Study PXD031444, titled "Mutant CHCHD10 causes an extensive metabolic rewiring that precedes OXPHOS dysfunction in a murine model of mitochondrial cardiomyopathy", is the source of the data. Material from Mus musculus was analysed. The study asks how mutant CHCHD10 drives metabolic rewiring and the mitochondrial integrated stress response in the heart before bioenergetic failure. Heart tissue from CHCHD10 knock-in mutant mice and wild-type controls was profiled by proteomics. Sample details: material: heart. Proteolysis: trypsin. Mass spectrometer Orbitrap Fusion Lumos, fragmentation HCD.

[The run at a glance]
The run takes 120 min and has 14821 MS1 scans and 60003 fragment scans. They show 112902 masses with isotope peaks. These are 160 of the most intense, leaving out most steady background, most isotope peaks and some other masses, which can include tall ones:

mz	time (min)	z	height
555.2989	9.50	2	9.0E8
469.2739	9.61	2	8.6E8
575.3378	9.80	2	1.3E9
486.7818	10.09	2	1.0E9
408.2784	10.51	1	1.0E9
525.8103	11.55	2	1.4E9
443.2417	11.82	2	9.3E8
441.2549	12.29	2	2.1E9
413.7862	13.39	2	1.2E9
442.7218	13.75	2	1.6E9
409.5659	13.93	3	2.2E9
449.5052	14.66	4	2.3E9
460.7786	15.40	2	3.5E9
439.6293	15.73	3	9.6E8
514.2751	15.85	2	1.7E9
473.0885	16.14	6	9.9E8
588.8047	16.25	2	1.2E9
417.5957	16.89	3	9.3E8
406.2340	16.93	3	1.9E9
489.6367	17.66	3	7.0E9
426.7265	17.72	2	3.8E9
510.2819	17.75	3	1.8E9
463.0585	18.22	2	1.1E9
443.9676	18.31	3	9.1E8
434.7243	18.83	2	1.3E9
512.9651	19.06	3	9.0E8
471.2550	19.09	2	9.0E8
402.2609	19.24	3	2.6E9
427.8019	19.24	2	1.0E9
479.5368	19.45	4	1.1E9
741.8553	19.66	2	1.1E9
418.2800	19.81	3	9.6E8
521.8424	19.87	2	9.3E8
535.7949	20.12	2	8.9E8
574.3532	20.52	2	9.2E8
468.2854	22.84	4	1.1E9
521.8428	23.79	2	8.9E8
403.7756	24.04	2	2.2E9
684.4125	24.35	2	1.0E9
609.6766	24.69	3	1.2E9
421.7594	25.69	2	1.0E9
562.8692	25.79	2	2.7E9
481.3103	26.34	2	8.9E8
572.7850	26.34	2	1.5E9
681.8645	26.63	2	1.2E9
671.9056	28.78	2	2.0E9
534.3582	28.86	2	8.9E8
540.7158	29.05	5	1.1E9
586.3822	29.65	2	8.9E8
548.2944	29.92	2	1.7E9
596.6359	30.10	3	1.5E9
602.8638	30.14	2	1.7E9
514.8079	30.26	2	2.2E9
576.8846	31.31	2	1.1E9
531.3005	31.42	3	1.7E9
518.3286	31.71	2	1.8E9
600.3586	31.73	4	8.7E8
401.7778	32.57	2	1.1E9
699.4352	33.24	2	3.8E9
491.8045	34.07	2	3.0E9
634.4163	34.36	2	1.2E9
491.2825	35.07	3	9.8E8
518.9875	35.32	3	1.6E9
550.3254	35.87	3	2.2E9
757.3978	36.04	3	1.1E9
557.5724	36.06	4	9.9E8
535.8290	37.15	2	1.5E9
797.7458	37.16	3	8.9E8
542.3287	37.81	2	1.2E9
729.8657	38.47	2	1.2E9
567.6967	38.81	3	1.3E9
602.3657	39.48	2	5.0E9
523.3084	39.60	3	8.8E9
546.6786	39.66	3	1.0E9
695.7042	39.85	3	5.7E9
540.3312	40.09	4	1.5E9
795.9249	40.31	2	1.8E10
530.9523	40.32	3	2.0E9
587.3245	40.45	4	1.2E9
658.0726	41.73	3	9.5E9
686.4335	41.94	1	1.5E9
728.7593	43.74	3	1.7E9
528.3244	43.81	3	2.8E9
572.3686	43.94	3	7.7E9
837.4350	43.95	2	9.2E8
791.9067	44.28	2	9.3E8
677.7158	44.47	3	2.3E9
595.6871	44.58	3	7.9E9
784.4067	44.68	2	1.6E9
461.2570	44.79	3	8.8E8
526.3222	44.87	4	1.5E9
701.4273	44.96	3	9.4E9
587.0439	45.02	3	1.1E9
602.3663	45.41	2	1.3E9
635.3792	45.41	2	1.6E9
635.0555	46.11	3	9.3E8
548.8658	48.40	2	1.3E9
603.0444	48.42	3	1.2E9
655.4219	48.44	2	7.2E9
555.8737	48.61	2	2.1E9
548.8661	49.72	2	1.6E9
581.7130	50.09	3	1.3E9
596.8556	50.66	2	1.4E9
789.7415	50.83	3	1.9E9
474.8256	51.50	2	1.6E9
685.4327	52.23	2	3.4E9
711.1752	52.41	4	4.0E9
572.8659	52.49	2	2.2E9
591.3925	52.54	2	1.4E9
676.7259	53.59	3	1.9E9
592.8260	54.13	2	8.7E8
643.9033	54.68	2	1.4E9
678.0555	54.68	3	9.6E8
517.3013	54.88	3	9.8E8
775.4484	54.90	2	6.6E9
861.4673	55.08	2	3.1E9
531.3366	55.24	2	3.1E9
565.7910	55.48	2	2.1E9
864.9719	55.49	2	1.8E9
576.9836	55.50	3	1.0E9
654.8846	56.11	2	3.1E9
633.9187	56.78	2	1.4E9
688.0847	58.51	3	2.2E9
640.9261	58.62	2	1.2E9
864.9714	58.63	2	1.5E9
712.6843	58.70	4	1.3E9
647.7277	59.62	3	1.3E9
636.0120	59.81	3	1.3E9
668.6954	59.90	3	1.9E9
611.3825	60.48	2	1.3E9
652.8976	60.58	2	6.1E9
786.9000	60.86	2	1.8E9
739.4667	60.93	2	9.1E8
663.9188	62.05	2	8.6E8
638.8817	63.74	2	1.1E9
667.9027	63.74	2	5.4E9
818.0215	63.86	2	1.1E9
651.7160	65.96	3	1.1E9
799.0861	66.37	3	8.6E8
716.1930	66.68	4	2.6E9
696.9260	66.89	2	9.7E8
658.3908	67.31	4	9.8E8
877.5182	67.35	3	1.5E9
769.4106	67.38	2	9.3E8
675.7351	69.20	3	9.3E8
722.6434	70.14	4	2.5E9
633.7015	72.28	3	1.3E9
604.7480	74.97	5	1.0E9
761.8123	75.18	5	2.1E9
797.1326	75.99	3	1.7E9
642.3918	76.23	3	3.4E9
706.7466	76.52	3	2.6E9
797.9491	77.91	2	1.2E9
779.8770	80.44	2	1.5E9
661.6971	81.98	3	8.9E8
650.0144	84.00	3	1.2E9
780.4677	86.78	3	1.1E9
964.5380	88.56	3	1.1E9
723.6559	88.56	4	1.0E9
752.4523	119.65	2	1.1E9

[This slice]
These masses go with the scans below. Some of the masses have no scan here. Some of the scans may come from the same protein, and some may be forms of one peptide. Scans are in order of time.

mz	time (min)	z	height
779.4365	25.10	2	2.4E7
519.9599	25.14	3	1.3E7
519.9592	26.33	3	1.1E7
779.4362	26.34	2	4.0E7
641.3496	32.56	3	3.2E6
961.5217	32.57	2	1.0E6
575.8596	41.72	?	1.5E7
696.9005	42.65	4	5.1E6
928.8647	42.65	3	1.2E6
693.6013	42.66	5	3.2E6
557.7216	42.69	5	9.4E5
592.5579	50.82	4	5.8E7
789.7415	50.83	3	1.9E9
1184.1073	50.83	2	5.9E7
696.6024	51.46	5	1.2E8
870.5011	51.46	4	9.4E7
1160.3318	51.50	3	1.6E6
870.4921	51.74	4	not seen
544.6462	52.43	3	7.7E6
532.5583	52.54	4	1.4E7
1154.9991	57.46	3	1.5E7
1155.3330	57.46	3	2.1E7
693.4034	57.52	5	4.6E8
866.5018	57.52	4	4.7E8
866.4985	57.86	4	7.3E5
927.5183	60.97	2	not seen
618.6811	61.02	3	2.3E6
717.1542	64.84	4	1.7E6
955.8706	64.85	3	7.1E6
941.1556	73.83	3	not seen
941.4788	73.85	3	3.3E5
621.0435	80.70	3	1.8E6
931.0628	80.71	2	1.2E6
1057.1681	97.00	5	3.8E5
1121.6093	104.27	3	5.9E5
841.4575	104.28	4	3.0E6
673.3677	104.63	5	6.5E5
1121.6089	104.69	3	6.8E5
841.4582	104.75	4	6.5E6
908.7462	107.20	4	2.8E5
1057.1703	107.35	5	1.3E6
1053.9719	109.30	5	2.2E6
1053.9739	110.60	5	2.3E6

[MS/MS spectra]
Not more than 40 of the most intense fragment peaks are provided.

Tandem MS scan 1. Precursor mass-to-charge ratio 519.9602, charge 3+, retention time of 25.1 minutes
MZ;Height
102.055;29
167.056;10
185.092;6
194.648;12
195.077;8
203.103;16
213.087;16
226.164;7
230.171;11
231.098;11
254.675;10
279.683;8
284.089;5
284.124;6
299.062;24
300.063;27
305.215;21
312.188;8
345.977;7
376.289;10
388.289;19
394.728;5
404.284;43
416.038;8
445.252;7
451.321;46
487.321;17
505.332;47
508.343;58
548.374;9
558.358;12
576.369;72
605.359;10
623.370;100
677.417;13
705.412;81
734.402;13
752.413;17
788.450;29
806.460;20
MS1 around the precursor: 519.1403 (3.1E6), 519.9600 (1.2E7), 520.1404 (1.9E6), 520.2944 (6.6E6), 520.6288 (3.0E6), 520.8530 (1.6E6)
Possible peptides:
1. (+304.21)-VTAETEN(+0.98)GK(+304.21): very high
Peak identities: 102.055 immonium E | 203.103 ET-CO internal | 213.087 ET-H2O internal | 226.164 y1^2 | 231.098 ET internal | 254.675 y2^2 | 305.215 cleaved tag | 312.188 y3^2 | 376.289 a1 | 404.284 b1 | 451.321 y1 | 487.321 b2-H2O | 505.332 b2 | 508.343 y2 | 548.374 a3 | 558.358 b3-H2O | 576.369 b3 | 605.359 y3-H2O | 623.370 y3 | 677.417 a4 | 705.412 b4 | 734.402 y4-H2O | 752.413 y4 | 788.450 b5-H2O | 806.460 b5

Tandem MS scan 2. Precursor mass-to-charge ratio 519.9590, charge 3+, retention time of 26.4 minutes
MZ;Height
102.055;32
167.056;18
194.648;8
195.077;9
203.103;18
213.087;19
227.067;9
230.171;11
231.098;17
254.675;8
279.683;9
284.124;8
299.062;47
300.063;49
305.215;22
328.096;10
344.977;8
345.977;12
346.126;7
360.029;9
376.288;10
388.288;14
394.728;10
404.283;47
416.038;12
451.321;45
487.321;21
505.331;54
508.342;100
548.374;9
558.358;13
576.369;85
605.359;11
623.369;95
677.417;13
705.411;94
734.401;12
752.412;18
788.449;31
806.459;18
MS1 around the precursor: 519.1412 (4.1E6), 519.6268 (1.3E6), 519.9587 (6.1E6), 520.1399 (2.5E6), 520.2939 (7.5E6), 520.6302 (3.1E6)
Same precursor as scan 1. Recurring here: that scan's b3, b4, b5, y1, y2, y2^2, y3 and y4.
Possible peptides:
1. (+304.21)-VTAETEN(+0.98)GK(+304.21): very high
Peak identities: 102.055 immonium E | 203.103 ET-CO internal | 213.087 ET-H2O internal | 231.098 ET internal | 254.675 y2^2 | 305.215 cleaved tag | 346.126 TEN(+0.98) internal | 376.288 a1 | 404.283 b1 | 451.321 y1 | 487.321 b2-H2O | 505.331 b2 | 508.342 y2 | 548.374 a3 | 558.358 b3-H2O | 576.369 b3 | 605.359 y3-H2O | 623.369 y3 | 677.417 a4 | 705.411 b4 | 734.401 y4-H2O | 752.412 y4 | 788.449 b5-H2O | 806.459 b5

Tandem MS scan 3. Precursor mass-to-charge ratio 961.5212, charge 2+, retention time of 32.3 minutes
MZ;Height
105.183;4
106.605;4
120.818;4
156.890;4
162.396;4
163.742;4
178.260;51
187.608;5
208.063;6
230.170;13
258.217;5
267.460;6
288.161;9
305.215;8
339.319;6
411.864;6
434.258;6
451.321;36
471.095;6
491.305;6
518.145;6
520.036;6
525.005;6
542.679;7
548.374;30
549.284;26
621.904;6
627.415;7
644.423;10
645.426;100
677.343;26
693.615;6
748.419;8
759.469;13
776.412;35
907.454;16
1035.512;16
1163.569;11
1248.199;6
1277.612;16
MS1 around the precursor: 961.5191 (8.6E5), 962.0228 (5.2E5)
Possible peptides:
1. (+304.21)-EDQVMQQNPPK(+304.21): very high
Peak identities: 305.215 cleaved tag | 434.258 b1 | 451.321 y1 | 548.374 y2 | 549.284 b2 | 627.415 y3-H2O | 645.426 y3 | 677.343 b3 | 748.419 a4 | 759.469 y4 | 776.412 b4 | 907.454 b5 | 1035.512 b6 | 1163.569 b7 | 1277.612 b8

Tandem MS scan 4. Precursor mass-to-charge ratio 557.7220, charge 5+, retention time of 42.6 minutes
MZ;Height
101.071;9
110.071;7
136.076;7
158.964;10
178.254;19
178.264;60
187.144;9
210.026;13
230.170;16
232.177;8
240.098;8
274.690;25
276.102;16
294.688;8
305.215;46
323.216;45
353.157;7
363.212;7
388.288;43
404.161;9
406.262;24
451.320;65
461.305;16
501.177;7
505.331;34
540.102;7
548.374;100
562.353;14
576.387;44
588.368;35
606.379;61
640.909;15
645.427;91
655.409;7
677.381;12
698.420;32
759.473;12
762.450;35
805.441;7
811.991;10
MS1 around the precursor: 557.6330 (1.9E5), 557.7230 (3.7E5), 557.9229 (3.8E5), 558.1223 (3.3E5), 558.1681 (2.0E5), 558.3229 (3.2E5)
Against scan 3, this peptide measures about 862.55 Da heavier. The peaks in common include scan 3's y1, y2, y3 and y4.
Possible peptides:
1. (+304.21)-TVTIK(+304.21)EDQVM(+15.99)QQNPPK(+304.21): very high
Peak identities: 101.071 immonium Q | 274.690 y2^2 | 276.102 M(+15.99)Q internal | 305.215 cleaved tag | 323.216 y3^2 | 404.161 M(+15.99)QQ internal | 406.262 b1 | 451.320 y1 | 505.331 b2 | 548.374 y2 | 562.353 K(+304.21)E internal | 576.387 b5^2 | 588.368 b3-H2O | 606.379 b3 | 640.909 b6^2 | 645.427 y3 | 677.381 K(+304.21)ED internal | 698.420 b7^2 | 759.473 y4 | 762.450 b8^2 | 805.441 K(+304.21)EDQ internal | 811.991 b9^2

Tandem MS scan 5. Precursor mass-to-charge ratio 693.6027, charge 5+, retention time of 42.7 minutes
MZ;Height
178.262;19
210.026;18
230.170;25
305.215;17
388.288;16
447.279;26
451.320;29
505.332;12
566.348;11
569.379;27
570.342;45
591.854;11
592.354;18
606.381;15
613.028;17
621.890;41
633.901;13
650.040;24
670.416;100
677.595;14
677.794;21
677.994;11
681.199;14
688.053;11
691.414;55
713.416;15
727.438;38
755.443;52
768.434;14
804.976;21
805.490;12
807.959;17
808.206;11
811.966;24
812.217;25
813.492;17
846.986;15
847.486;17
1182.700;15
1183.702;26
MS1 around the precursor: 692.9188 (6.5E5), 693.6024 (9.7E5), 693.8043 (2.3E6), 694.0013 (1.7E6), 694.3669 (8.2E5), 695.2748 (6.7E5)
Possible peptides:
1. (+304.21)-TVTIK(+304.21)EDQVMQQNPPK(+304.21)FDK(+304.21) as its M+1 isotope: high
Peak identities: 305.215 cleaved tag | 447.279 y6^3 | 451.320 y1 | 505.332 b2 | 566.348 y2 | 606.381 b3 | 621.890 y5^2 | 670.416 y6^2 | 713.416 y3 | 727.438 y7^2 | 846.986 y9-NH3^2 | 847.486 y9-NH3^2+i

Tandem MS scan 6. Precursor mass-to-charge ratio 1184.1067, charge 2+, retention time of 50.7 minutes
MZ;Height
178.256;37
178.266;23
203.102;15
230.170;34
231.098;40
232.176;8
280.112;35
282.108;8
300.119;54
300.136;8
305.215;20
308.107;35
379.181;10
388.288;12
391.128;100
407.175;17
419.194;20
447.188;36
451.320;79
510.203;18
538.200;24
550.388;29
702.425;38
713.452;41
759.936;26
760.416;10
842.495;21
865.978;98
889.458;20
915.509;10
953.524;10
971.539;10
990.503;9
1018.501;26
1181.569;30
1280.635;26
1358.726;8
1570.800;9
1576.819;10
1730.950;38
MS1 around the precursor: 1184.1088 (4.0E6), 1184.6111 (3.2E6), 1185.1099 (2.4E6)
Possible peptides:
1. TEC(+57.02)FVPDDK(+304.21)EEYVK(+304.21): very high
Peak identities: 203.102 a2 | 231.098 b2 | 280.112 C(+57.02)F-CO internal | 305.215 cleaved tag | 308.107 C(+57.02)F internal | 391.128 b3 | 407.175 C(+57.02)FV internal | 451.320 y1 | 510.203 a4 | 538.200 b4 | 550.388 y2 | 713.452 y3 | 759.936 y7^2 | 760.416 PDDK(+304.21) internal | 842.495 y4 | 865.978 y9^2 | 889.458 PDDK(+304.21)E internal | 915.509 y10^2 | 953.524 y5-H2O | 971.539 y5 | 1018.501 PDDK(+304.21)EE internal | 1730.950 y9

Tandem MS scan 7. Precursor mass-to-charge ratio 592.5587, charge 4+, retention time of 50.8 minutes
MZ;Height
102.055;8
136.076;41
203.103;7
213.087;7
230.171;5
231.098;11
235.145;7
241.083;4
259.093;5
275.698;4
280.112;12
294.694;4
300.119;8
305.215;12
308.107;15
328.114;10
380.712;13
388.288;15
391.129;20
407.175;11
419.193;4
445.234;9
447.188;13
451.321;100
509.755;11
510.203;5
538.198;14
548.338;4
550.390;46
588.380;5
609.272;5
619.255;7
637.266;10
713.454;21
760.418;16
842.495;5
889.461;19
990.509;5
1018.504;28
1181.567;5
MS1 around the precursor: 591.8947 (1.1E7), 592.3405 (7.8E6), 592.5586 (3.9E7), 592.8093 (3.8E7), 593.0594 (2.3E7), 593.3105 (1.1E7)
The same neutral mass as scan 6, at another charge and at about the same time. Recurring here: that scan's b2, b3, b4, y1, y2, y3 and y4.
Possible peptides:
1. TEC(+57.02)FVPDDK(+304.21)EEYVK(+304.21): very high
Peak identities: 102.055 immonium E | 136.076 immonium Y | 203.103 a2 | 213.087 b2-H2O | 231.098 b2 | 241.083 EE-H2O internal | 259.093 EE internal | 275.698 y2^2 | 280.112 C(+57.02)F-CO internal | 305.215 cleaved tag | 308.107 C(+57.02)F internal | 328.114 PDD internal | 391.129 b3 | 407.175 C(+57.02)FV internal | 451.321 y1 | 510.203 a4 | 538.198 b4 | 548.338 DK(+304.21) internal | 550.390 y2 | 609.272 a5 | 619.255 b5-H2O | 637.266 b5 | 713.454 y3 | 760.418 PDDK(+304.21) internal | 842.495 y4 | 889.461 PDDK(+304.21)E internal | 1018.504 PDDK(+304.21)EE internal

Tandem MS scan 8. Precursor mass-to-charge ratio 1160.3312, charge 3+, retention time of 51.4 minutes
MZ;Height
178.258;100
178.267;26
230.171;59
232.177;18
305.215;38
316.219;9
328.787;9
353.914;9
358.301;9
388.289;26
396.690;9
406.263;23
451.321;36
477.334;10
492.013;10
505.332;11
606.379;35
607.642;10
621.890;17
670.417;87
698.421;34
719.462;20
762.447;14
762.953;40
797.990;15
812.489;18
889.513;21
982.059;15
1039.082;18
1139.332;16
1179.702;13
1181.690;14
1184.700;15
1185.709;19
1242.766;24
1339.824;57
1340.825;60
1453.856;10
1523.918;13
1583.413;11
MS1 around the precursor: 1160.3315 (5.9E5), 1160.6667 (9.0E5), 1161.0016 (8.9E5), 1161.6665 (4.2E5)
Compared with scan 4, this peptide measures about 694.40 Da heavier. The peaks in common include that scan's b1, b2, b3, b7^2, b8^2 and y1. Moved by the same mass, divided by the ion's charge: that scan's y2 to 1242.766 (y5 here), y2^2 to 621.890 (y5^2 here), y3 to 1339.824 (y6 here), y3^2 to 670.417 (y6^2 here), y4 to 1453.856 (y7 here).
Possible peptides:
1. (+304.21)-TVTIK(+304.21)EDQVM(+15.99)QQNPPK(+304.21)FDK(+304.21): very high
Peak identities: 305.215 cleaved tag | 406.263 b1 | 451.321 y1 | 477.334 a2 | 505.332 b2 | 606.379 b3 | 621.890 y5^2 | 670.417 y6^2 | 698.421 b7^2 | 719.462 b4 | 762.447 b8^2 | 889.513 PPK(+304.21)FD internal | 1242.766 y5 | 1339.824 y6 | 1340.825 y6+i | 1453.856 y7

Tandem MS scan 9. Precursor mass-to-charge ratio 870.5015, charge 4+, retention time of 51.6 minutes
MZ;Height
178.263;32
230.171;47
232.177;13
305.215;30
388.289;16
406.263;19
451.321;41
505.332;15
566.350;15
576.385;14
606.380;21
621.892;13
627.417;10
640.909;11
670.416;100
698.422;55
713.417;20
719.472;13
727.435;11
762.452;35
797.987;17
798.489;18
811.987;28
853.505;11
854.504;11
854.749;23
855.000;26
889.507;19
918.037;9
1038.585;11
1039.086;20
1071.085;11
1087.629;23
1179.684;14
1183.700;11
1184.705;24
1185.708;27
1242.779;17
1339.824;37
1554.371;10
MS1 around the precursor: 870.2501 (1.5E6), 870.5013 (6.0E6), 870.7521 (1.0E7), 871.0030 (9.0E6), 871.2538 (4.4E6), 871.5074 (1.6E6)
Same neutral mass as scan 8, at another charge and at about the same time. The peaks in common include scan 8's b3, b7^2, b8^2, y1, y5, y5^2, y6 and y6^2.
Possible peptides:
1. (+304.21)-TVTIK(+304.21)EDQVM(+15.99)QQNPPK(+304.21)FDK(+304.21): very high
Peak identities: 305.215 cleaved tag | 406.263 b1 | 451.321 y1 | 505.332 b2 | 566.350 y2 | 576.385 b5^2 | 606.380 b3 | 621.892 y5^2 | 627.417 PPK(+304.21) internal | 640.909 b6^2 | 670.416 y6^2 | 698.422 b7^2 | 713.417 y3 | 727.435 y7^2 | 762.452 b8^2 | 811.987 b9^2 | 854.504 parent-CH4SO^4 | 854.749 parent-CH4SO^4+i | 855.000 parent-CH4SO^4+2i | 889.507 PPK(+304.21)FD internal | 1242.779 y5 | 1339.824 y6

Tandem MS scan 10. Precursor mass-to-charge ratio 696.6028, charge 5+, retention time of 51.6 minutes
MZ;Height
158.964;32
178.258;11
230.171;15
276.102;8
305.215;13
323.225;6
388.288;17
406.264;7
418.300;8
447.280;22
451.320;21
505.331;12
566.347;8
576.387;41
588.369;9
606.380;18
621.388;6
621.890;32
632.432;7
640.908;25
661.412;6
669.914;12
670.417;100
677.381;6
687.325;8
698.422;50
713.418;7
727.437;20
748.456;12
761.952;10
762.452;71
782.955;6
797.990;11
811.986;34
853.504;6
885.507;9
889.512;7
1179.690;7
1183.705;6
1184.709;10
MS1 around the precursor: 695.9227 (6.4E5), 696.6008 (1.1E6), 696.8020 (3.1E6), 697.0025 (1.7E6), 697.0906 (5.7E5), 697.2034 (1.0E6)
The same neutral mass as scan 9, in a different charge state and at about the same time. Shared peaks include that scan's b8^2, b9^2, y1, y2, y3, y5^2, y6^2 and y7^2.
Possible peptides:
1. (+304.21)-TVTIK(+304.21)EDQVM(+15.99)QQNPPK(+304.21)FDK(+304.21): very high
Peak identities: 276.102 M(+15.99)Q internal | 305.215 cleaved tag | 406.264 b1 | 447.280 y6^3 | 451.320 y1 | 505.331 b2 | 566.347 y2 | 576.387 b5^2 | 588.369 b3-H2O | 606.380 b3 | 621.890 y5^2 | 640.908 b6^2 | 661.412 y6-H2O^2 | 670.417 y6^2 | 677.381 K(+304.21)ED internal | 698.422 b7^2 | 713.418 y3 | 727.437 y7^2 | 762.452 b8^2 | 782.955 y8-NH3^2 | 811.986 b9^2 | 885.507 b10^2 | 889.512 PPK(+304.21)FD internal

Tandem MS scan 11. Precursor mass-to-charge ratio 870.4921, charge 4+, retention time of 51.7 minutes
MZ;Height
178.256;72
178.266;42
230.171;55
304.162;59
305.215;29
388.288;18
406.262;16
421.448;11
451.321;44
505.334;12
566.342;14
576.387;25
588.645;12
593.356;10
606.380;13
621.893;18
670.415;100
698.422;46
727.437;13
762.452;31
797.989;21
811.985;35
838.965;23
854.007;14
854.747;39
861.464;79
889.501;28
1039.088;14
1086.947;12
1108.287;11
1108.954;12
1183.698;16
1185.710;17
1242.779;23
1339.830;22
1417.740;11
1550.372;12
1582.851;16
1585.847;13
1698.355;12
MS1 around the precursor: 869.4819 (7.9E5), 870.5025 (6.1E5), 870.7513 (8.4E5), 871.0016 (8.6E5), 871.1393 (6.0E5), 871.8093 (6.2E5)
Same neutral mass as scan 8, in a different charge state and at about the same time. Shared peaks include that scan's b3, b7^2, b8^2, y1, y5, y5^2, y6 and y6^2.
Possible peptides:
1. (+304.21)-TVTIK(+304.21)EDQVM(+15.99)QQNPPK(+304.21)FDK(+304.21): high
Peak identities: 305.215 cleaved tag | 406.262 b1 | 451.321 y1 | 505.334 b2 | 566.342 y2 | 576.387 b5^2 | 606.380 b3 | 621.893 y5^2 | 670.415 y6^2 | 698.422 b7^2 | 727.437 y7^2 | 762.452 b8^2 | 811.985 b9^2 | 1242.779 y5 | 1339.830 y6

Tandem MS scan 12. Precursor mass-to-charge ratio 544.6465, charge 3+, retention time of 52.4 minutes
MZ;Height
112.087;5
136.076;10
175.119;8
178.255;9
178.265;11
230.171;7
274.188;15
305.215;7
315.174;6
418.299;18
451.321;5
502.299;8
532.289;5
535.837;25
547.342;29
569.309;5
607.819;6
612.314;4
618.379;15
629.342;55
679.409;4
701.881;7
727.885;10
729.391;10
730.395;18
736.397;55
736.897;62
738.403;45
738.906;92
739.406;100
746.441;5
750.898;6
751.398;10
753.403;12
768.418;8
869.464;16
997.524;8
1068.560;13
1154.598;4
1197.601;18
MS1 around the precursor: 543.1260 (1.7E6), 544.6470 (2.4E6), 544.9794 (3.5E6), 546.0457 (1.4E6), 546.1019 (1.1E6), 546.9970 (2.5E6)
Possible peptides:
1. (+304.21)-LEAQTRPFD(-18.01)IR: high
Peak identities: 112.087 immonium R-NH3 | 175.119 y1 | 305.215 cleaved tag | 315.174 y5^2 | 418.299 b1 | 502.299 b6^2 | 532.289 y4 | 547.342 b2 | 607.819 y10^2 | 612.314 y5-NH3 | 618.379 b3 | 629.342 y5 | 746.441 b4 | 768.418 y6-NH3 | 869.464 y7-NH3 | 997.524 y8-NH3 | 1068.560 y9-NH3 | 1197.601 y10-NH3

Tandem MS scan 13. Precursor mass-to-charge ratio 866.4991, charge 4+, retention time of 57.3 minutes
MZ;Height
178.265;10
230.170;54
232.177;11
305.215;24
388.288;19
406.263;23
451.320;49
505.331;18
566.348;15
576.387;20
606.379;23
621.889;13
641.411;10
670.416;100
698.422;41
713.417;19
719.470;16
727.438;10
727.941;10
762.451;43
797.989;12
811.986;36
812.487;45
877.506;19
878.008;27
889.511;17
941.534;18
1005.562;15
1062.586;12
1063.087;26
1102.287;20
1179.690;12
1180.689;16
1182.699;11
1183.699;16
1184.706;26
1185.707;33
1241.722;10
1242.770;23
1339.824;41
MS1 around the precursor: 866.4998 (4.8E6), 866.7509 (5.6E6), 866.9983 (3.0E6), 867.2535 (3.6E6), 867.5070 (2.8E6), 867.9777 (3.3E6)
Compared with scan 11, this peptide measures about 15.97 Da lighter. Shared peaks include that scan's b9^2, y1, y2, y5, y5^2, y6, y6^2 and y7^2.
Possible peptides:
1. (+304.21)-TVTIK(+304.21)EDQVMQQNPPK(+304.21)FDK(+304.21): very high
Peak identities: 305.215 cleaved tag | 406.263 b1 | 451.320 y1 | 505.331 b2 | 566.348 y2 | 576.387 b5^2 | 606.379 b3 | 621.889 y5^2 | 670.416 y6^2 | 698.422 b7^2 | 713.417 y3 | 719.470 b4 | 727.438 y7^2 | 727.941 y7^2+i | 762.451 b8^2 | 811.986 b9^2 | 812.487 b9^2+i | 877.506 b10^2 | 878.008 b10^2+i | 889.511 PPK(+304.21)FD internal | 941.534 b11^2 | 1005.562 b12^2 | 1062.586 b13^2 | 1063.087 b13^2+i | 1242.770 y5 | 1339.824 y6

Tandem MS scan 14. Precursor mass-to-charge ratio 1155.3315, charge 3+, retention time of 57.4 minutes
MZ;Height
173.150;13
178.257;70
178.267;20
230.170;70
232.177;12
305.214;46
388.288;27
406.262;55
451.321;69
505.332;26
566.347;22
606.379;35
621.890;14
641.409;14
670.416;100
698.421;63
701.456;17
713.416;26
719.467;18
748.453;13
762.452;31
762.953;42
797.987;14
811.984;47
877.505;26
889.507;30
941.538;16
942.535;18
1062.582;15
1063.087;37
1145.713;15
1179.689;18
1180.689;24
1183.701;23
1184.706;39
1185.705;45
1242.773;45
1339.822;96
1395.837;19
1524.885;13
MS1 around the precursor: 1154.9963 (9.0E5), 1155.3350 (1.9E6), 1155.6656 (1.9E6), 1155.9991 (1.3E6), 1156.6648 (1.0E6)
Possible peptides:
1. (+304.21)-TVTIK(+304.21)EDQVMQQN(+0.98)PPK(+304.21)FDK(+304.21): low
2. (+304.21)-TVTIK(+304.21)EDQVMQQNPPK(+304.21)FDK(+304.21) as its M+1 isotope: low
Deamidation and a 13C precursor both add about 1 Da.
Peak identities (best match): 305.214 cleaved tag | 406.262 b1 | 451.321 y1 | 505.332 b2 | 566.347 y2 | 606.379 b3 | 621.890 y5^2 | 670.416 y6^2 | 698.421 b7^2 | 701.456 b4-H2O | 713.416 y3 | 719.467 b4 | 762.452 b8^2 | 762.953 b8^2+i | 811.984 b9^2 | 877.505 b10^2 | 889.507 PPK(+304.21)FD internal | 941.538 b11^2 | 1063.087 b13^2 | 1145.713 y4 | 1242.773 y5 | 1339.822 y6 | 1395.837 b7

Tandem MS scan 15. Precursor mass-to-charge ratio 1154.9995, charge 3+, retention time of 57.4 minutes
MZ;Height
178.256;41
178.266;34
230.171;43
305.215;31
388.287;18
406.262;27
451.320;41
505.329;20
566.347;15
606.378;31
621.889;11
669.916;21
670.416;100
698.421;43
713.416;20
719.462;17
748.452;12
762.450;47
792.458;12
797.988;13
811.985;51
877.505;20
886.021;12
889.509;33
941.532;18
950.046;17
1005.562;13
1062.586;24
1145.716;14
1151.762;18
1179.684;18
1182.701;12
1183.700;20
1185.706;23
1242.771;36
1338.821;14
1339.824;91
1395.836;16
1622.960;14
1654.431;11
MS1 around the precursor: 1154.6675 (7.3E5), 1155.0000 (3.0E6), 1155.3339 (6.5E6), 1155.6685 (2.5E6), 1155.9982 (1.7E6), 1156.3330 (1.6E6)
Same neutral mass as scan 13, at another charge and at about the same time. The peaks in common include that scan's b13^2, y1, y2, y3, y5, y5^2, y6 and y6^2.
Possible peptides:
1. (+304.21)-TVTIK(+304.21)EDQVMQQNPPK(+304.21)FDK(+304.21): very high
Peak identities: 305.215 cleaved tag | 406.262 b1 | 451.320 y1 | 505.329 b2 | 566.347 y2 | 606.378 b3 | 621.889 y5^2 | 670.416 y6^2 | 698.421 b7^2 | 713.416 y3 | 719.462 b4 | 762.450 b8^2 | 792.458 PK(+304.21)FD internal | 811.985 b9^2 | 877.505 b10^2 | 889.509 PPK(+304.21)FD internal | 941.532 b11^2 | 1005.562 b12^2 | 1062.586 b13^2 | 1145.716 y4 | 1151.762 b5 | 1242.771 y5 | 1339.824 y6 | 1395.836 b7 | 1622.960 b9

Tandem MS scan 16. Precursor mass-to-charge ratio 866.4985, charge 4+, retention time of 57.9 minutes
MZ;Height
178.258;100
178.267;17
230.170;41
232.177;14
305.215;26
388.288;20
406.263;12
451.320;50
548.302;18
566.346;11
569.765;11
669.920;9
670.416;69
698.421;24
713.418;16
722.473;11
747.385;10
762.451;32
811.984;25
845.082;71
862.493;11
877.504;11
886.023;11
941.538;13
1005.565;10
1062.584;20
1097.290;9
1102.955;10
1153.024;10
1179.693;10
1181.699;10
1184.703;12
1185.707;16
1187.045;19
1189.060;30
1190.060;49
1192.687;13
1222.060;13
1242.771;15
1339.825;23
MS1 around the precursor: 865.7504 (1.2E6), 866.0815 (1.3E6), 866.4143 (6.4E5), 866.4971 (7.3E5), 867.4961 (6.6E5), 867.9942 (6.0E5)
Same precursor as scan 13. Shared peaks include that scan's b12^2, b13^2, y1, y2, y3, y5, y6 and y6^2.
Possible peptides:
1. (+304.21)-TVTIK(+304.21)EDQVMQQNPPK(+304.21)FDK(+304.21): very high
Peak identities: 305.215 cleaved tag | 406.263 b1 | 451.320 y1 | 566.346 y2 | 670.416 y6^2 | 698.421 b7^2 | 713.418 y3 | 762.451 b8^2 | 811.984 b9^2 | 877.504 b10^2 | 941.538 b11^2 | 1005.565 b12^2 | 1062.584 b13^2 | 1242.771 y5 | 1339.825 y6

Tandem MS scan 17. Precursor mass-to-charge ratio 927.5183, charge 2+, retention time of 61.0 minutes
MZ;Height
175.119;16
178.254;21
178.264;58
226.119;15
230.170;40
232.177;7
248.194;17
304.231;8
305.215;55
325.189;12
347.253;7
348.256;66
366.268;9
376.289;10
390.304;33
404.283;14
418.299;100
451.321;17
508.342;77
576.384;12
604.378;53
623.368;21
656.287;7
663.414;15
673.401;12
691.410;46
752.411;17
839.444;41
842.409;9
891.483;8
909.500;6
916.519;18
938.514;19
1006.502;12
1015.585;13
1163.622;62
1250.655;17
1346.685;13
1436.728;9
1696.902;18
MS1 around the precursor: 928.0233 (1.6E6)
Possible peptides:
1. (+304.21)-LWSPQVSEDGK(+304.21): very high
Peak identities: 226.119 PQ internal | 305.215 cleaved tag | 325.189 PQV internal | 390.304 a1 | 418.299 b1 | 451.321 y1 | 508.342 y2 | 576.384 a2 | 604.378 b2 | 623.368 y3 | 656.287 PQVSED internal | 663.414 a3 | 673.401 b3-H2O | 691.410 b3 | 752.411 y4 | 839.444 y5 | 916.519 b5 | 938.514 y6 | 1015.585 b6 | 1163.622 y8 | 1250.655 y9 | 1346.685 b9 | 1436.728 y10

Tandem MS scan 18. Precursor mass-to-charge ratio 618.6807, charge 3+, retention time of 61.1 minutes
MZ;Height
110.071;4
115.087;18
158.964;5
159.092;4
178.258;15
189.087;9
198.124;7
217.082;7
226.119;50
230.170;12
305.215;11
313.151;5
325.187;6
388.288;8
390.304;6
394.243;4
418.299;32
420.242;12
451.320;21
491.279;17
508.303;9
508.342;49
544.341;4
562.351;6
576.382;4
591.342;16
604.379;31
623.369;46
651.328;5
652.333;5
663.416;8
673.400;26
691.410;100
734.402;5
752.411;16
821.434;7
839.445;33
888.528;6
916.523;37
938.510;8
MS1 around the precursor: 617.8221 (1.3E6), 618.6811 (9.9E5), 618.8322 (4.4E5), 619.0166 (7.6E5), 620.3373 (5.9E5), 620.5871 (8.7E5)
Same neutral mass as scan 17, in a different charge state and at about the same time. The peaks in common include scan 17's b3, b5, y1, y2, y3, y4, y5 and y6.
Possible peptides:
1. (+304.21)-LWSPQVSEDGK(+304.21): very high
Peak identities: 159.092 immonium W | 189.087 SE-CO internal | 198.124 PQ-CO internal | 217.082 SE internal | 226.119 PQ internal | 305.215 cleaved tag | 313.151 SPQ internal | 325.187 PQV internal | 390.304 a1 | 418.299 b1 | 451.320 y1 | 508.342 y2 | 576.382 a2 | 604.379 b2 | 623.369 y3 | 663.416 a3 | 673.400 b3-H2O | 691.410 b3 | 734.402 y4-H2O | 752.411 y4 | 821.434 y5-H2O | 839.445 y5 | 888.528 a5 | 916.523 b5 | 938.510 y6

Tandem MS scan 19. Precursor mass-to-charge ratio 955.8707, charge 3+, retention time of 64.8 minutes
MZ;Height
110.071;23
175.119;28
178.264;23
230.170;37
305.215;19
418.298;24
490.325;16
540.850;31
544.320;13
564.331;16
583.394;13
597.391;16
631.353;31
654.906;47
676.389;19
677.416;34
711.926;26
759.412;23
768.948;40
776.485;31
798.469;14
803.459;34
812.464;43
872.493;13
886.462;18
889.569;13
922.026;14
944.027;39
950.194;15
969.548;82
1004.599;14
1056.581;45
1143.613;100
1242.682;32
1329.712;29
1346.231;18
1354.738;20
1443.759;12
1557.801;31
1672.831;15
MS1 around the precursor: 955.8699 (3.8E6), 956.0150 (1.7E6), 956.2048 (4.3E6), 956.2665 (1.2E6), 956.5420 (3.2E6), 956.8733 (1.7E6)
Possible peptides:
1. (+304.21)-LK(+304.21)ETIDNNSVSSPLQSLQQR: very high
Peak identities: 175.119 y1 | 305.215 cleaved tag | 418.298 b1 | 490.325 b3^2 | 540.850 b4^2 | 544.320 y4 | 597.391 b5^2 | 631.353 y5 | 654.906 b6^2 | 711.926 b7^2 | 759.412 y6 | 768.948 b8^2 | 776.485 K(+304.21)ETI internal | 803.459 b9-H2O^2 | 812.464 b9^2 | 872.493 y7 | 950.194 parent-NH3^3 | 969.548 y8 | 1056.581 y9 | 1143.613 y10 | 1242.682 y11 | 1329.712 y12 | 1443.759 y13 | 1557.801 y14 | 1672.831 y15

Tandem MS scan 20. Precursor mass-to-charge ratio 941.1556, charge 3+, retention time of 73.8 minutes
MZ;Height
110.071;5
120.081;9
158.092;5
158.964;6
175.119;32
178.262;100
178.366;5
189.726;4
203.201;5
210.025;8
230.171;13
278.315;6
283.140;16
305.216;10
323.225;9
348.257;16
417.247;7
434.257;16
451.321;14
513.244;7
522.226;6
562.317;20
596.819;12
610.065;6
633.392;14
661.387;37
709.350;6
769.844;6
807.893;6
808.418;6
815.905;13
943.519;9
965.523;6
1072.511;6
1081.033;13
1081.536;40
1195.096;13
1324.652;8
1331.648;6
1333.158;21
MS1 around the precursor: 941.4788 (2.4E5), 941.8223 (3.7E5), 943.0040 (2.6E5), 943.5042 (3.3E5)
Possible peptides:
1. (+304.21)-EAGVPGQFTPPEDLDRVYELER: high
Peak identities: 120.081 immonium F | 158.092 y1-NH3 | 175.119 y1 | 283.140 PGQ internal | 305.216 cleaved tag | 417.247 y3 | 434.257 b1 | 562.317 b3 | 596.819 y9^2 | 633.392 a4 | 661.387 b4 | 709.350 y5 | 808.418 y6 | 815.905 y13^2 | 943.519 b7 | 1072.511 y18-NH3^2 | 1081.033 y18^2

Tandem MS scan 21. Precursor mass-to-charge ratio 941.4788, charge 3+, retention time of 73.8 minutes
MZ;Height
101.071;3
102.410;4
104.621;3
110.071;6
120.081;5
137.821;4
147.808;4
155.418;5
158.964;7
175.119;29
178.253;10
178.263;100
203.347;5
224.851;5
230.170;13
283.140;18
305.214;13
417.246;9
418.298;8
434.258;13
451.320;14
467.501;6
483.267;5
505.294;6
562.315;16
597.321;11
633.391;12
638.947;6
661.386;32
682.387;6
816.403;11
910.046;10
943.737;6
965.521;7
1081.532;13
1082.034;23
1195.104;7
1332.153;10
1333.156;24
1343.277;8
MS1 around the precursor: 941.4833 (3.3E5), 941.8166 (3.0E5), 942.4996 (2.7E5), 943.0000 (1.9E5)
Possible peptides: no reliable match

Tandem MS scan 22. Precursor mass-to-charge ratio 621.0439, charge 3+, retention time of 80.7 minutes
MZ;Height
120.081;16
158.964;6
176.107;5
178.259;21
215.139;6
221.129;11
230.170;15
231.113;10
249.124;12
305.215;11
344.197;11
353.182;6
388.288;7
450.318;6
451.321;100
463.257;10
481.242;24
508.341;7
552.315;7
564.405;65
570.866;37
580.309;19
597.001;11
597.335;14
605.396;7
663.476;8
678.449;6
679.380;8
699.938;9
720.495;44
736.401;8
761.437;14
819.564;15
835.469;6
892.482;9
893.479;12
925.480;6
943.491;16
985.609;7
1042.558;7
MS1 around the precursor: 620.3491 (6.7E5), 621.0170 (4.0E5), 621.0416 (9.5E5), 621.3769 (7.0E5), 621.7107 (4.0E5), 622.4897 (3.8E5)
Possible peptides:
1. FTITPPSAQVVGVLK(+304.21): very high
Peak identities: 120.081 immonium F | 215.139 TI internal | 221.129 a2 | 231.113 b2-H2O | 249.124 b2 | 305.215 cleaved tag | 344.197 b3-H2O | 353.182 PPSA internal | 451.321 y1 | 463.257 b4 | 481.242 PPSAQ internal | 564.405 y2 | 580.309 PPSAQV internal | 663.476 y3 | 699.938 y11^2 | 720.495 y4 | 819.564 y5 | 925.480 b9-H2O | 943.491 b9 | 1042.558 b10

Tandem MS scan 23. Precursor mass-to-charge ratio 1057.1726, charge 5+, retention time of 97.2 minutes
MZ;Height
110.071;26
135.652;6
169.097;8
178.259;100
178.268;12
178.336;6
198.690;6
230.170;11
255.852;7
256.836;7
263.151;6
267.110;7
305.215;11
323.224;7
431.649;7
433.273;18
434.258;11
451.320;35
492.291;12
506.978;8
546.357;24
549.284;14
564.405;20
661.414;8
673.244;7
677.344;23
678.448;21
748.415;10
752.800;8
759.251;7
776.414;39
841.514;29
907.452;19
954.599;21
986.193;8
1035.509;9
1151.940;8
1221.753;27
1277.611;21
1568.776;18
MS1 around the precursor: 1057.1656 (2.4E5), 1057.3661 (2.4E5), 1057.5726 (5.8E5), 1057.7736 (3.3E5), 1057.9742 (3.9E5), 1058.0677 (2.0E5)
Compared with scan 3, the neutral mass is about 3359.80 Da heavier. The peaks in common include scan 3's b1, b2, b3, b4, b5, b6, b8 and y1.
Possible peptides:
1. (+304.21)-EDQVMQQNPPK(+304.21)FDK(+304.21)IEDM(+15.99)AM(+15.99)LTFLHEPAVLYNLK(+304.21): high
Peak identities: 110.071 immonium H | 169.097 PA internal | 267.110 HE internal | 305.215 cleaved tag | 434.258 b1 | 451.320 y1 | 549.284 b2 | 564.405 y2 | 661.414 y3-NH3 | 677.344 b3 | 678.448 y3 | 748.415 a4 | 776.414 b4 | 841.514 y4 | 907.452 b5 | 954.599 y5 | 1035.509 b6 | 1221.753 y8 | 1277.611 b8

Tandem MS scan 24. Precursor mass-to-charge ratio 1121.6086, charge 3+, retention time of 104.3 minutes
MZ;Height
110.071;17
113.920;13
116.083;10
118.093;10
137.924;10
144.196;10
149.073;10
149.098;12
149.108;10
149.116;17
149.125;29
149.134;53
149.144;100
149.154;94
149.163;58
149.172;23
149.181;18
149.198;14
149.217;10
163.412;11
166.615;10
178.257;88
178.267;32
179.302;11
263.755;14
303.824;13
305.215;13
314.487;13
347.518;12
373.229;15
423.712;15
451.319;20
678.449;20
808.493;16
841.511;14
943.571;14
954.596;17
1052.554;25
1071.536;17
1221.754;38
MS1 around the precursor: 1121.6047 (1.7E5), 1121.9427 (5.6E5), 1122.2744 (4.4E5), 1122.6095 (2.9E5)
Possible peptides:
1. FDK(+304.21)IEDMAM(+15.99)LTFLHEPAVLYNLK(+304.21): low
2. FDK(+304.21)IEDM(+15.99)AMLTFLHEPAVLYNLK(+304.21): low
3. FDK(+304.21)IEDMAMLTFLH(+15.99)EPAVLYNLK(+304.21): very low
The doubt is over which residue is modified.
Peak identities (best match): 110.071 immonium H | 305.215 cleaved tag | 451.319 y1 | 678.449 y3 | 808.493 b4 | 841.511 y4 | 954.596 y5 | 1052.554 b6 | 1071.536 b15^2 | 1221.754 y8

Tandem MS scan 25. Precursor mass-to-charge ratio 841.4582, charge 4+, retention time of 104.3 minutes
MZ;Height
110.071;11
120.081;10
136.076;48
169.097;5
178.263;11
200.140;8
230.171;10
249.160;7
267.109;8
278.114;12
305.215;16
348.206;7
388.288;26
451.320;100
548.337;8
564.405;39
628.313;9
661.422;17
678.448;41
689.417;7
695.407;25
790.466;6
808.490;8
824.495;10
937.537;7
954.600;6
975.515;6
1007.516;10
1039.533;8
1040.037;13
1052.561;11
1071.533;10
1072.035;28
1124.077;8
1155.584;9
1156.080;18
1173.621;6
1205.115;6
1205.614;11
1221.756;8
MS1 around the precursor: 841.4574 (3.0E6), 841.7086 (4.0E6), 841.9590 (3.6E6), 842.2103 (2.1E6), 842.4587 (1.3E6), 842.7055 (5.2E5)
Possible peptides:
1. FDK(+304.21)IEDMAM(+15.99)LTFLHEPAVLYNLK(+304.21): low
2. FDK(+304.21)IEDM(+15.99)AMLTFLHEPAVLYNLK(+304.21): low
3. FDK(+304.21)IEDMAMLTFLH(+15.99)EPAVLYNLK(+304.21): very low
The doubt is over which residue is modified.
Peak identities (best match): 110.071 immonium H | 120.081 immonium F | 136.076 immonium Y | 169.097 PA internal | 267.109 HE internal | 278.114 YN internal | 305.215 cleaved tag | 348.206 b3^2 | 451.320 y1 | 548.337 DK(+304.21) internal | 564.405 y2 | 661.422 y3-NH3 | 678.448 y3 | 695.407 b3 | 790.466 DK(+304.21)IE internal | 808.490 b4 | 937.537 b5 | 954.600 y5 | 1052.561 b6 | 1071.533 b15^2 | 1155.584 b17^2 | 1156.080 b17^2+i | 1205.115 b18^2 | 1205.614 b18^2+i | 1221.756 y8

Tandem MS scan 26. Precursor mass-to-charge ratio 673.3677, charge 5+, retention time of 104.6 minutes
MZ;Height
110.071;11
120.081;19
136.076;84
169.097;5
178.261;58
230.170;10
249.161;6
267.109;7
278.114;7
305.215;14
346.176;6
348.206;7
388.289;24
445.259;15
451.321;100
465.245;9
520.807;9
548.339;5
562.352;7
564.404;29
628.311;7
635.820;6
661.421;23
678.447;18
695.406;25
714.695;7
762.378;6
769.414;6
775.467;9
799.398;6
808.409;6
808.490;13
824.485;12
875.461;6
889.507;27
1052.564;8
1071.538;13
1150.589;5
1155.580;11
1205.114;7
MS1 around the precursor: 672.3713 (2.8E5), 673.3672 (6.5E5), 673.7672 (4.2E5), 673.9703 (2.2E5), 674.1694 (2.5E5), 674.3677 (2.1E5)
Compared with scan 23, the neutral mass is about 1919.02 Da lighter. The peaks in common include scan 23's y1, y2 and y3.
Possible peptides:
1. FDK(+304.21)IEDM(+15.99)AMLTFLHEPAVLYNLK(+304.21): high
2. FDK(+304.21)IEDMAM(+15.99)LTFLHEPAVLYNLK(+304.21): very low
The doubt is over which residue is modified.
Peak identities (best match): 110.071 immonium H | 120.081 immonium F | 136.076 immonium Y | 169.097 PA internal | 267.109 HE internal | 278.114 YN internal | 305.215 cleaved tag | 348.206 b3^2 | 451.321 y1 | 548.339 DK(+304.21) internal | 564.404 y2 | 635.820 b8^2 | 661.421 y3-NH3 | 678.447 y3 | 695.406 b3 | 714.695 b15^3 | 799.398 b11-H2O^2 | 808.409 b11^2 | 808.490 b4 | 824.485 y4-NH3 | 1052.564 b6 | 1071.538 b15^2 | 1155.580 b17^2 | 1205.114 b18^2

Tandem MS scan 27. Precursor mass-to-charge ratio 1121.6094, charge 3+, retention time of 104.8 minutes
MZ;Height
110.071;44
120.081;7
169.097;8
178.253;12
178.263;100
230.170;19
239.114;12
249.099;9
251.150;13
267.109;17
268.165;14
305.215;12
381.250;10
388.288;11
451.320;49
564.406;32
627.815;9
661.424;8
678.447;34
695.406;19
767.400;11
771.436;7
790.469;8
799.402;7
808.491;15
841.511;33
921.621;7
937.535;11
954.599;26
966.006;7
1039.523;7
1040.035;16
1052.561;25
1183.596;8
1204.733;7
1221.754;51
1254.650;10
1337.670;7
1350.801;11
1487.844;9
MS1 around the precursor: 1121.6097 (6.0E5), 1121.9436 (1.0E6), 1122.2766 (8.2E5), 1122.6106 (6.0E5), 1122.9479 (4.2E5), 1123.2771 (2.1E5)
The same neutral mass as scan 26, at another charge and at about the same time. A modification may sit on another residue here, which would move the fragments between the two sites. The peaks in common include that scan's b3, b4, b6, y1, y2 and y3.
Possible peptides:
1. FDK(+304.21)IEDMAM(+15.99)LTFLHEPAVLYNLK(+304.21): high
2. FDK(+304.21)IEDMAMLTFLH(+15.99)EPAVLYNLK(+304.21): very low
The doubt is over which residue is modified.
Peak identities (best match): 110.071 immonium H | 120.081 immonium F | 169.097 PA internal | 239.114 HE-CO internal | 249.099 HE-H2O internal | 251.150 LH internal | 267.109 HE internal | 268.165 PAV internal | 305.215 cleaved tag | 381.250 PAVL internal | 451.320 y1 | 564.406 y2 | 627.815 b8^2 | 661.424 y3-NH3 | 678.447 y3 | 695.406 b3 | 790.469 DK(+304.21)IE internal | 799.402 b11-H2O^2 | 808.491 b4 | 841.511 y4 | 937.535 b5 | 954.599 y5 | 1052.561 b6 | 1183.596 b7 | 1204.733 y8-NH3 | 1221.754 y8 | 1254.650 b8 | 1337.670 b9-CH4SO | 1350.801 y9 | 1487.844 y10

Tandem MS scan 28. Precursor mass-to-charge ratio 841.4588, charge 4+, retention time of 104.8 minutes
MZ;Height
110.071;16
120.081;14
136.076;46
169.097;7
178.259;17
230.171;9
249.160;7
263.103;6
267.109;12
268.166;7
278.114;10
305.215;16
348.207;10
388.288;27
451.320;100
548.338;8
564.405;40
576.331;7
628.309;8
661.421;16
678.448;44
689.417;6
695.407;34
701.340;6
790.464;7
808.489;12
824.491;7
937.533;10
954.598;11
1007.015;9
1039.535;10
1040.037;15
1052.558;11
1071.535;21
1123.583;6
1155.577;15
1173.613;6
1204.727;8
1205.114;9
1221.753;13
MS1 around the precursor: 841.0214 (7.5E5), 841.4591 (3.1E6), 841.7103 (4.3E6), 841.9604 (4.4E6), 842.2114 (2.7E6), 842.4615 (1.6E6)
The same neutral mass as scan 27, in a different charge state and at about the same time. Recurring here: scan 27's b4, b5, b6, y1, y2, y3, y5 and y8.
Possible peptides:
1. FDK(+304.21)IEDMAM(+15.99)LTFLHEPAVLYNLK(+304.21): low
2. FDK(+304.21)IEDM(+15.99)AMLTFLHEPAVLYNLK(+304.21): low
The doubt is over which residue is modified.
Peak identities (best match): 110.071 immonium H | 120.081 immonium F | 136.076 immonium Y | 169.097 PA internal | 263.103 b2 | 267.109 HE internal | 268.166 PAV internal | 278.114 YN internal | 305.215 cleaved tag | 348.207 b3^2 | 451.320 y1 | 548.338 DK(+304.21) internal | 564.405 y2 | 661.421 y3-NH3 | 678.448 y3 | 695.407 b3 | 701.340 b9^2 | 790.464 DK(+304.21)IE internal | 808.489 b4 | 824.491 y4-NH3 | 937.533 b5 | 954.598 y5 | 1007.015 b14^2 | 1052.558 b6 | 1071.535 b15^2 | 1155.577 b17^2 | 1204.727 y8-NH3 | 1205.114 b18^2 | 1221.753 y8

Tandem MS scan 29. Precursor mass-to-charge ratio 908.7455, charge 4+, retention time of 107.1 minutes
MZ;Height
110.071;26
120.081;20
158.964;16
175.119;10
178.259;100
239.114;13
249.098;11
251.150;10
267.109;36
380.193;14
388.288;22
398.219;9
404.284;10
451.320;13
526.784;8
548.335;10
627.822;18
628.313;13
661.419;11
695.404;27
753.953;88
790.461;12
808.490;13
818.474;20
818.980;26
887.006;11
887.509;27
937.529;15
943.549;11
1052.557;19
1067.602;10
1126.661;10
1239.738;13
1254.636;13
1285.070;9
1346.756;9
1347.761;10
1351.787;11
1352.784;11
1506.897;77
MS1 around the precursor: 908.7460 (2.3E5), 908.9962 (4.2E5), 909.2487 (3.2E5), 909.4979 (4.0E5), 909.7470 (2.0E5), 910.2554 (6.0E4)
Compared with scan 27, this peptide measures about 269.15 Da heavier. Recurring here: scan 27's b3, b4, b5, b6, b8 and b8^2.
Possible peptides:
1. FDK(+304.21)IEDMAMLTFLHEPAVLYNLK(+304.21)ER: very high
Peak identities: 110.071 immonium H | 120.081 immonium F | 175.119 y1 | 239.114 HE-CO internal | 249.098 HE-H2O internal | 251.150 LH internal | 267.109 HE internal | 380.193 LHE internal | 398.219 FLH internal | 526.784 b6^2 | 548.335 DK(+304.21) internal | 627.822 b8^2 | 661.419 DK(+304.21)I internal | 695.404 b3 | 753.953 y10^2 | 790.461 DK(+304.21)IE internal | 808.490 b4 | 818.474 y11^2 | 818.980 y11^2+i | 887.006 y12^2 | 937.529 b5 | 943.549 y13^2 | 1052.557 b6 | 1067.602 y15^2 | 1126.661 y6 | 1239.738 y7 | 1254.636 b8 | 1506.897 y10

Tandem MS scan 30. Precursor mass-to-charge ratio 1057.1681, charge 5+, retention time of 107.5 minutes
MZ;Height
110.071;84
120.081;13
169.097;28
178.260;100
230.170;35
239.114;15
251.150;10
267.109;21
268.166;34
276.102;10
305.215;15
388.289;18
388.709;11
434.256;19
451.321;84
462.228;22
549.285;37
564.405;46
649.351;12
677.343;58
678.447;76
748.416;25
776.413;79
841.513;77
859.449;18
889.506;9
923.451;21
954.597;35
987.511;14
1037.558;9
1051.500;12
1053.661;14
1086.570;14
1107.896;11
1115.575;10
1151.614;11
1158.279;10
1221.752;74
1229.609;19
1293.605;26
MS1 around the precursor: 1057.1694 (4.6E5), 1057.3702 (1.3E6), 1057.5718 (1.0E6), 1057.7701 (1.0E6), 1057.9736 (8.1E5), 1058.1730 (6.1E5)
Possible peptides:
1. (+304.21)-EDQVM(+15.99)QQNPPK(+304.21)FDK(+304.21)IEDM(+15.99)AMLTFLHEPAVLYNLK(+304.21): low
2. (+304.21)-EDQVM(+15.99)QQNPPK(+304.21)FDK(+304.21)IEDMAM(+15.99)LTFLHEPAVLYNLK(+304.21): low
The doubt is over which residue is modified.
Peak identities (best match): 110.071 immonium H | 120.081 immonium F | 169.097 PA internal | 239.114 HE-CO internal | 251.150 LH internal | 267.109 HE internal | 268.166 PAV internal | 276.102 M(+15.99)Q internal | 305.215 cleaved tag | 434.256 b1 | 451.321 y1 | 549.285 b2 | 564.405 y2 | 649.351 a3 | 677.343 b3 | 678.447 y3 | 748.416 a4 | 776.413 b4 | 841.513 y4 | 859.449 b5-CH4SO | 889.506 PPK(+304.21)FD internal | 923.451 b5 | 954.597 y5 | 987.511 b6-CH4SO | 1051.500 b6 | 1053.661 y6 | 1221.752 y8 | 1229.609 b8-CH4SO | 1293.605 b8

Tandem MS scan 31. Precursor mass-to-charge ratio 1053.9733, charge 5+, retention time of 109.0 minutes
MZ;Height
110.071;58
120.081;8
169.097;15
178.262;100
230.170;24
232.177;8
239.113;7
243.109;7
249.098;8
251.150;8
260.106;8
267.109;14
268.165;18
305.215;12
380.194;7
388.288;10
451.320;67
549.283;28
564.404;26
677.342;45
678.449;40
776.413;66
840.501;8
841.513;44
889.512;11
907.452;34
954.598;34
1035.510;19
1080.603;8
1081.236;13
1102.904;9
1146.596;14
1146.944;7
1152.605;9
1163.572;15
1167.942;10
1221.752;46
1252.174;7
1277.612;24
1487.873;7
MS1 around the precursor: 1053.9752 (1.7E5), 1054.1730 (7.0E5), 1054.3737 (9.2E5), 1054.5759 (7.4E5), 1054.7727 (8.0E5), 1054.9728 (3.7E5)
Possible peptides:
1. (+304.21)-EDQVMQQNPPK(+304.21)FDK(+304.21)IEDM(+15.99)AMLTFLHEPAVLYNLK(+304.21): low
2. (+304.21)-EDQVMQQNPPK(+304.21)FDK(+304.21)IEDMAM(+15.99)LTFLHEPAVLYNLK(+304.21): low
The doubt is over which residue is modified.
Peak identities (best match): 110.071 immonium H | 120.081 immonium F | 169.097 PA internal | 239.113 HE-CO internal | 243.109 QN internal | 249.098 HE-H2O internal | 251.150 LH internal | 260.106 MQ internal | 267.109 HE internal | 268.165 PAV internal | 305.215 cleaved tag | 380.194 LHE internal | 451.320 y1 | 549.283 b2 | 564.404 y2 | 677.342 b3 | 678.449 y3 | 776.413 b4 | 841.513 y4 | 889.512 PPK(+304.21)FD internal | 907.452 b5 | 954.598 y5 | 1035.510 b6 | 1163.572 b7 | 1221.752 y8 | 1277.612 b8

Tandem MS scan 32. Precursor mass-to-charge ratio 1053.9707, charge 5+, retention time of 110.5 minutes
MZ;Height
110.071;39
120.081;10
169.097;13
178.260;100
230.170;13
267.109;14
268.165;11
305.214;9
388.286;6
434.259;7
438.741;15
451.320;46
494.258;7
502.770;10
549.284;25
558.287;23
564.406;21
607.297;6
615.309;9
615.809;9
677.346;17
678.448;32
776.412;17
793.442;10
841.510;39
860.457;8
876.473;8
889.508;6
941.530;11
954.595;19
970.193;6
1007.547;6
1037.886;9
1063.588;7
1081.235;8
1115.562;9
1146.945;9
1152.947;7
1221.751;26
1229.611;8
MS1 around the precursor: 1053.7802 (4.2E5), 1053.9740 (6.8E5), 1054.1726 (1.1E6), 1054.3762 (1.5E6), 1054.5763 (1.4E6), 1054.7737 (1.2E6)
Compared with scan 23, this peptide measures about 16.01 Da lighter. Shared peaks include that scan's b3, b4, y1, y2, y3, y4, y5 and y8.
Possible peptides:
1. (+304.21)-EDQVM(+15.99)QQNPPK(+304.21)FDK(+304.21)IEDMAMLTFLHEPAVLYNLK(+304.21): low
2. (+304.21)-EDQVMQQNPPK(+304.21)FDK(+304.21)IEDM(+15.99)AMLTFLHEPAVLYNLK(+304.21): very low
3. (+304.21)-EDQVMQQNPPK(+304.21)FDK(+304.21)IEDMAM(+15.99)LTFLHEPAVLYNLK(+304.21): very low
The doubt is over which residue is modified.
Peak identities (best match): 110.071 immonium H | 120.081 immonium F | 169.097 PA internal | 267.109 HE internal | 268.165 PAV internal | 305.214 cleaved tag | 434.259 b1 | 451.320 y1 | 549.284 b2 | 564.406 y2 | 677.346 b3 | 678.448 y3 | 776.412 b4 | 841.510 y4 | 889.508 PPK(+304.21)FD internal | 954.595 y5 | 1115.562 b7-CH4SO | 1221.751 y8 | 1229.611 b8-CH4SO

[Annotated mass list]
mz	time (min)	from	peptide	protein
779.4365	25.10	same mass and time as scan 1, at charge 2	(+304.21)-VTAETEN(+0.98)GK(+304.21)	Myh6 (or a close relative)
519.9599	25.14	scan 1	(+304.21)-VTAETEN(+0.98)GK(+304.21)	Myh6 (or a close relative)
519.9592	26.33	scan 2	(+304.21)-VTAETEN(+0.98)GK(+304.21)	Myh6 (or a close relative)
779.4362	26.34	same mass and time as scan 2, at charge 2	(+304.21)-VTAETEN(+0.98)GK(+304.21)	Myh6 (or a close relative)
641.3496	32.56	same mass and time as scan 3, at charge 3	(+304.21)-EDQVMQQNPPK(+304.21)	Myh6 (or a close relative)
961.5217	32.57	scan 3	(+304.21)-EDQVMQQNPPK(+304.21)	Myh6 (or a close relative)
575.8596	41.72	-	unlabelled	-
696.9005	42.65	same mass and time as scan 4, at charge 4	(+304.21)-TVTIK(+304.21)EDQVM(+15.99)QQNPPK(+304.21)	Myh6
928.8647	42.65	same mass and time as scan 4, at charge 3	(+304.21)-TVTIK(+304.21)EDQVM(+15.99)QQNPPK(+304.21)	Myh6
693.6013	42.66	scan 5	(+304.21)-TVTIK(+304.21)EDQVMQQNPPK(+304.21)FDK(+304.21) as its M+1 isotope	Myh6
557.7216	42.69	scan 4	(+304.21)-TVTIK(+304.21)EDQVM(+15.99)QQNPPK(+304.21)	Myh6
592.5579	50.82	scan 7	TEC(+57.02)FVPDDK(+304.21)EEYVK(+304.21)	Myh6
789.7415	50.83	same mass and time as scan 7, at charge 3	TEC(+57.02)FVPDDK(+304.21)EEYVK(+304.21)	Myh6
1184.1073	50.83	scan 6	TEC(+57.02)FVPDDK(+304.21)EEYVK(+304.21)	Myh6
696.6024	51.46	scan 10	(+304.21)-TVTIK(+304.21)EDQVM(+15.99)QQNPPK(+304.21)FDK(+304.21)	Myh6
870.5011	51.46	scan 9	(+304.21)-TVTIK(+304.21)EDQVM(+15.99)QQNPPK(+304.21)FDK(+304.21)	Myh6
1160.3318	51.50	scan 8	(+304.21)-TVTIK(+304.21)EDQVM(+15.99)QQNPPK(+304.21)FDK(+304.21)	Myh6
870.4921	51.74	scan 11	(+304.21)-TVTIK(+304.21)EDQVM(+15.99)QQNPPK(+304.21)FDK(+304.21)	Myh6
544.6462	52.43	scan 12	(+304.21)-LEAQTRPFD(-18.01)IR	Myh6
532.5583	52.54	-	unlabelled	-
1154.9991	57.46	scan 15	(+304.21)-TVTIK(+304.21)EDQVMQQNPPK(+304.21)FDK(+304.21)	Myh6
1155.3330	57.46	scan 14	(+304.21)-TVTIK(+304.21)EDQVMQQN(+0.98)PPK(+304.21)FDK(+304.21) (uncertain)	Myh6
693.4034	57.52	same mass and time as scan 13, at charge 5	(+304.21)-TVTIK(+304.21)EDQVMQQNPPK(+304.21)FDK(+304.21)	Myh6
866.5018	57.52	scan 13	(+304.21)-TVTIK(+304.21)EDQVMQQNPPK(+304.21)FDK(+304.21)	Myh6
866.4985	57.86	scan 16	(+304.21)-TVTIK(+304.21)EDQVMQQNPPK(+304.21)FDK(+304.21)	Myh6
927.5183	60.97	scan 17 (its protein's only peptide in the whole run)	(+304.21)-LWSPQVSEDGK(+304.21)	Pdlim3 (rests on one peptide)
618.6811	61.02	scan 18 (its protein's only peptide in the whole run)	(+304.21)-LWSPQVSEDGK(+304.21)	Pdlim3 (rests on one peptide)
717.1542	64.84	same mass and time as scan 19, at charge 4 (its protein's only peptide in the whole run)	(+304.21)-LK(+304.21)ETIDNNSVSSPLQSLQQR	Eif3e (rests on one peptide)
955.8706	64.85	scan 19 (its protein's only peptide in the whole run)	(+304.21)-LK(+304.21)ETIDNNSVSSPLQSLQQR	Eif3e (rests on one peptide)
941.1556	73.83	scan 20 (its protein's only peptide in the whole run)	(+304.21)-EAGVPGQFTPPEDLDRVYELER	Dph2 (rests on one peptide)
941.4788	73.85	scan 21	unlabelled	-
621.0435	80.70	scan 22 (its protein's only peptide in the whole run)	FTITPPSAQVVGVLK(+304.21)	Capza1 (rests on one peptide)
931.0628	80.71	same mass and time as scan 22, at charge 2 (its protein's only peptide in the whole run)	FTITPPSAQVVGVLK(+304.21)	Capza1 (rests on one peptide)
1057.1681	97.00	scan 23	(+304.21)-EDQVMQQNPPK(+304.21)FDK(+304.21)IEDM(+15.99)AM(+15.99)LTFLHEPAVLYNLK(+304.21)	Myh6 (or a close relative)
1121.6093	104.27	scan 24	FDK(+304.21)IEDMAM(+15.99)LTFLHEPAVLYNLK(+304.21) (site uncertain)	Myh6 (or a close relative)
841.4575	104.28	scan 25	FDK(+304.21)IEDMAM(+15.99)LTFLHEPAVLYNLK(+304.21) (site uncertain)	Myh6 (or a close relative)
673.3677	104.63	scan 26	FDK(+304.21)IEDM(+15.99)AMLTFLHEPAVLYNLK(+304.21) (site uncertain)	Myh6 (or a close relative)
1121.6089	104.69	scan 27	FDK(+304.21)IEDMAM(+15.99)LTFLHEPAVLYNLK(+304.21) (site uncertain)	Myh6 (or a close relative)
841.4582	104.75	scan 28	FDK(+304.21)IEDMAM(+15.99)LTFLHEPAVLYNLK(+304.21) (site uncertain)	Myh6 (or a close relative)
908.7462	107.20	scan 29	FDK(+304.21)IEDMAMLTFLHEPAVLYNLK(+304.21)ER	Myh6 (or a close relative)
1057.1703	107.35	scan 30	(+304.21)-EDQVM(+15.99)QQNPPK(+304.21)FDK(+304.21)IEDM(+15.99)AMLTFLHEPAVLYNLK(+304.21) (site uncertain)	Myh6 (or a close relative)
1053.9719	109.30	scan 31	(+304.21)-EDQVMQQNPPK(+304.21)FDK(+304.21)IEDM(+15.99)AMLTFLHEPAVLYNLK(+304.21) (site uncertain)	Myh6 (or a close relative)
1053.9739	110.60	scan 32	(+304.21)-EDQVM(+15.99)QQNPPK(+304.21)FDK(+304.21)IEDMAMLTFLHEPAVLYNLK(+304.21) (site uncertain)	Myh6 (or a close relative)

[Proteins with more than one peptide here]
- Scans 1, 2, 3, 4, 5, 6, 7, 8, 9, 10, 11, 12, 13, 14, 15, 16, 23, 24, 25, 26, 27, 28, 29, 30, 31 and 32: 9 peptides of Myosin-6 (Myh6, Q02566). These scans cover residues 24-48 and 59-108 of its 1938 residues. 5 of the peptides could also come from a close relative.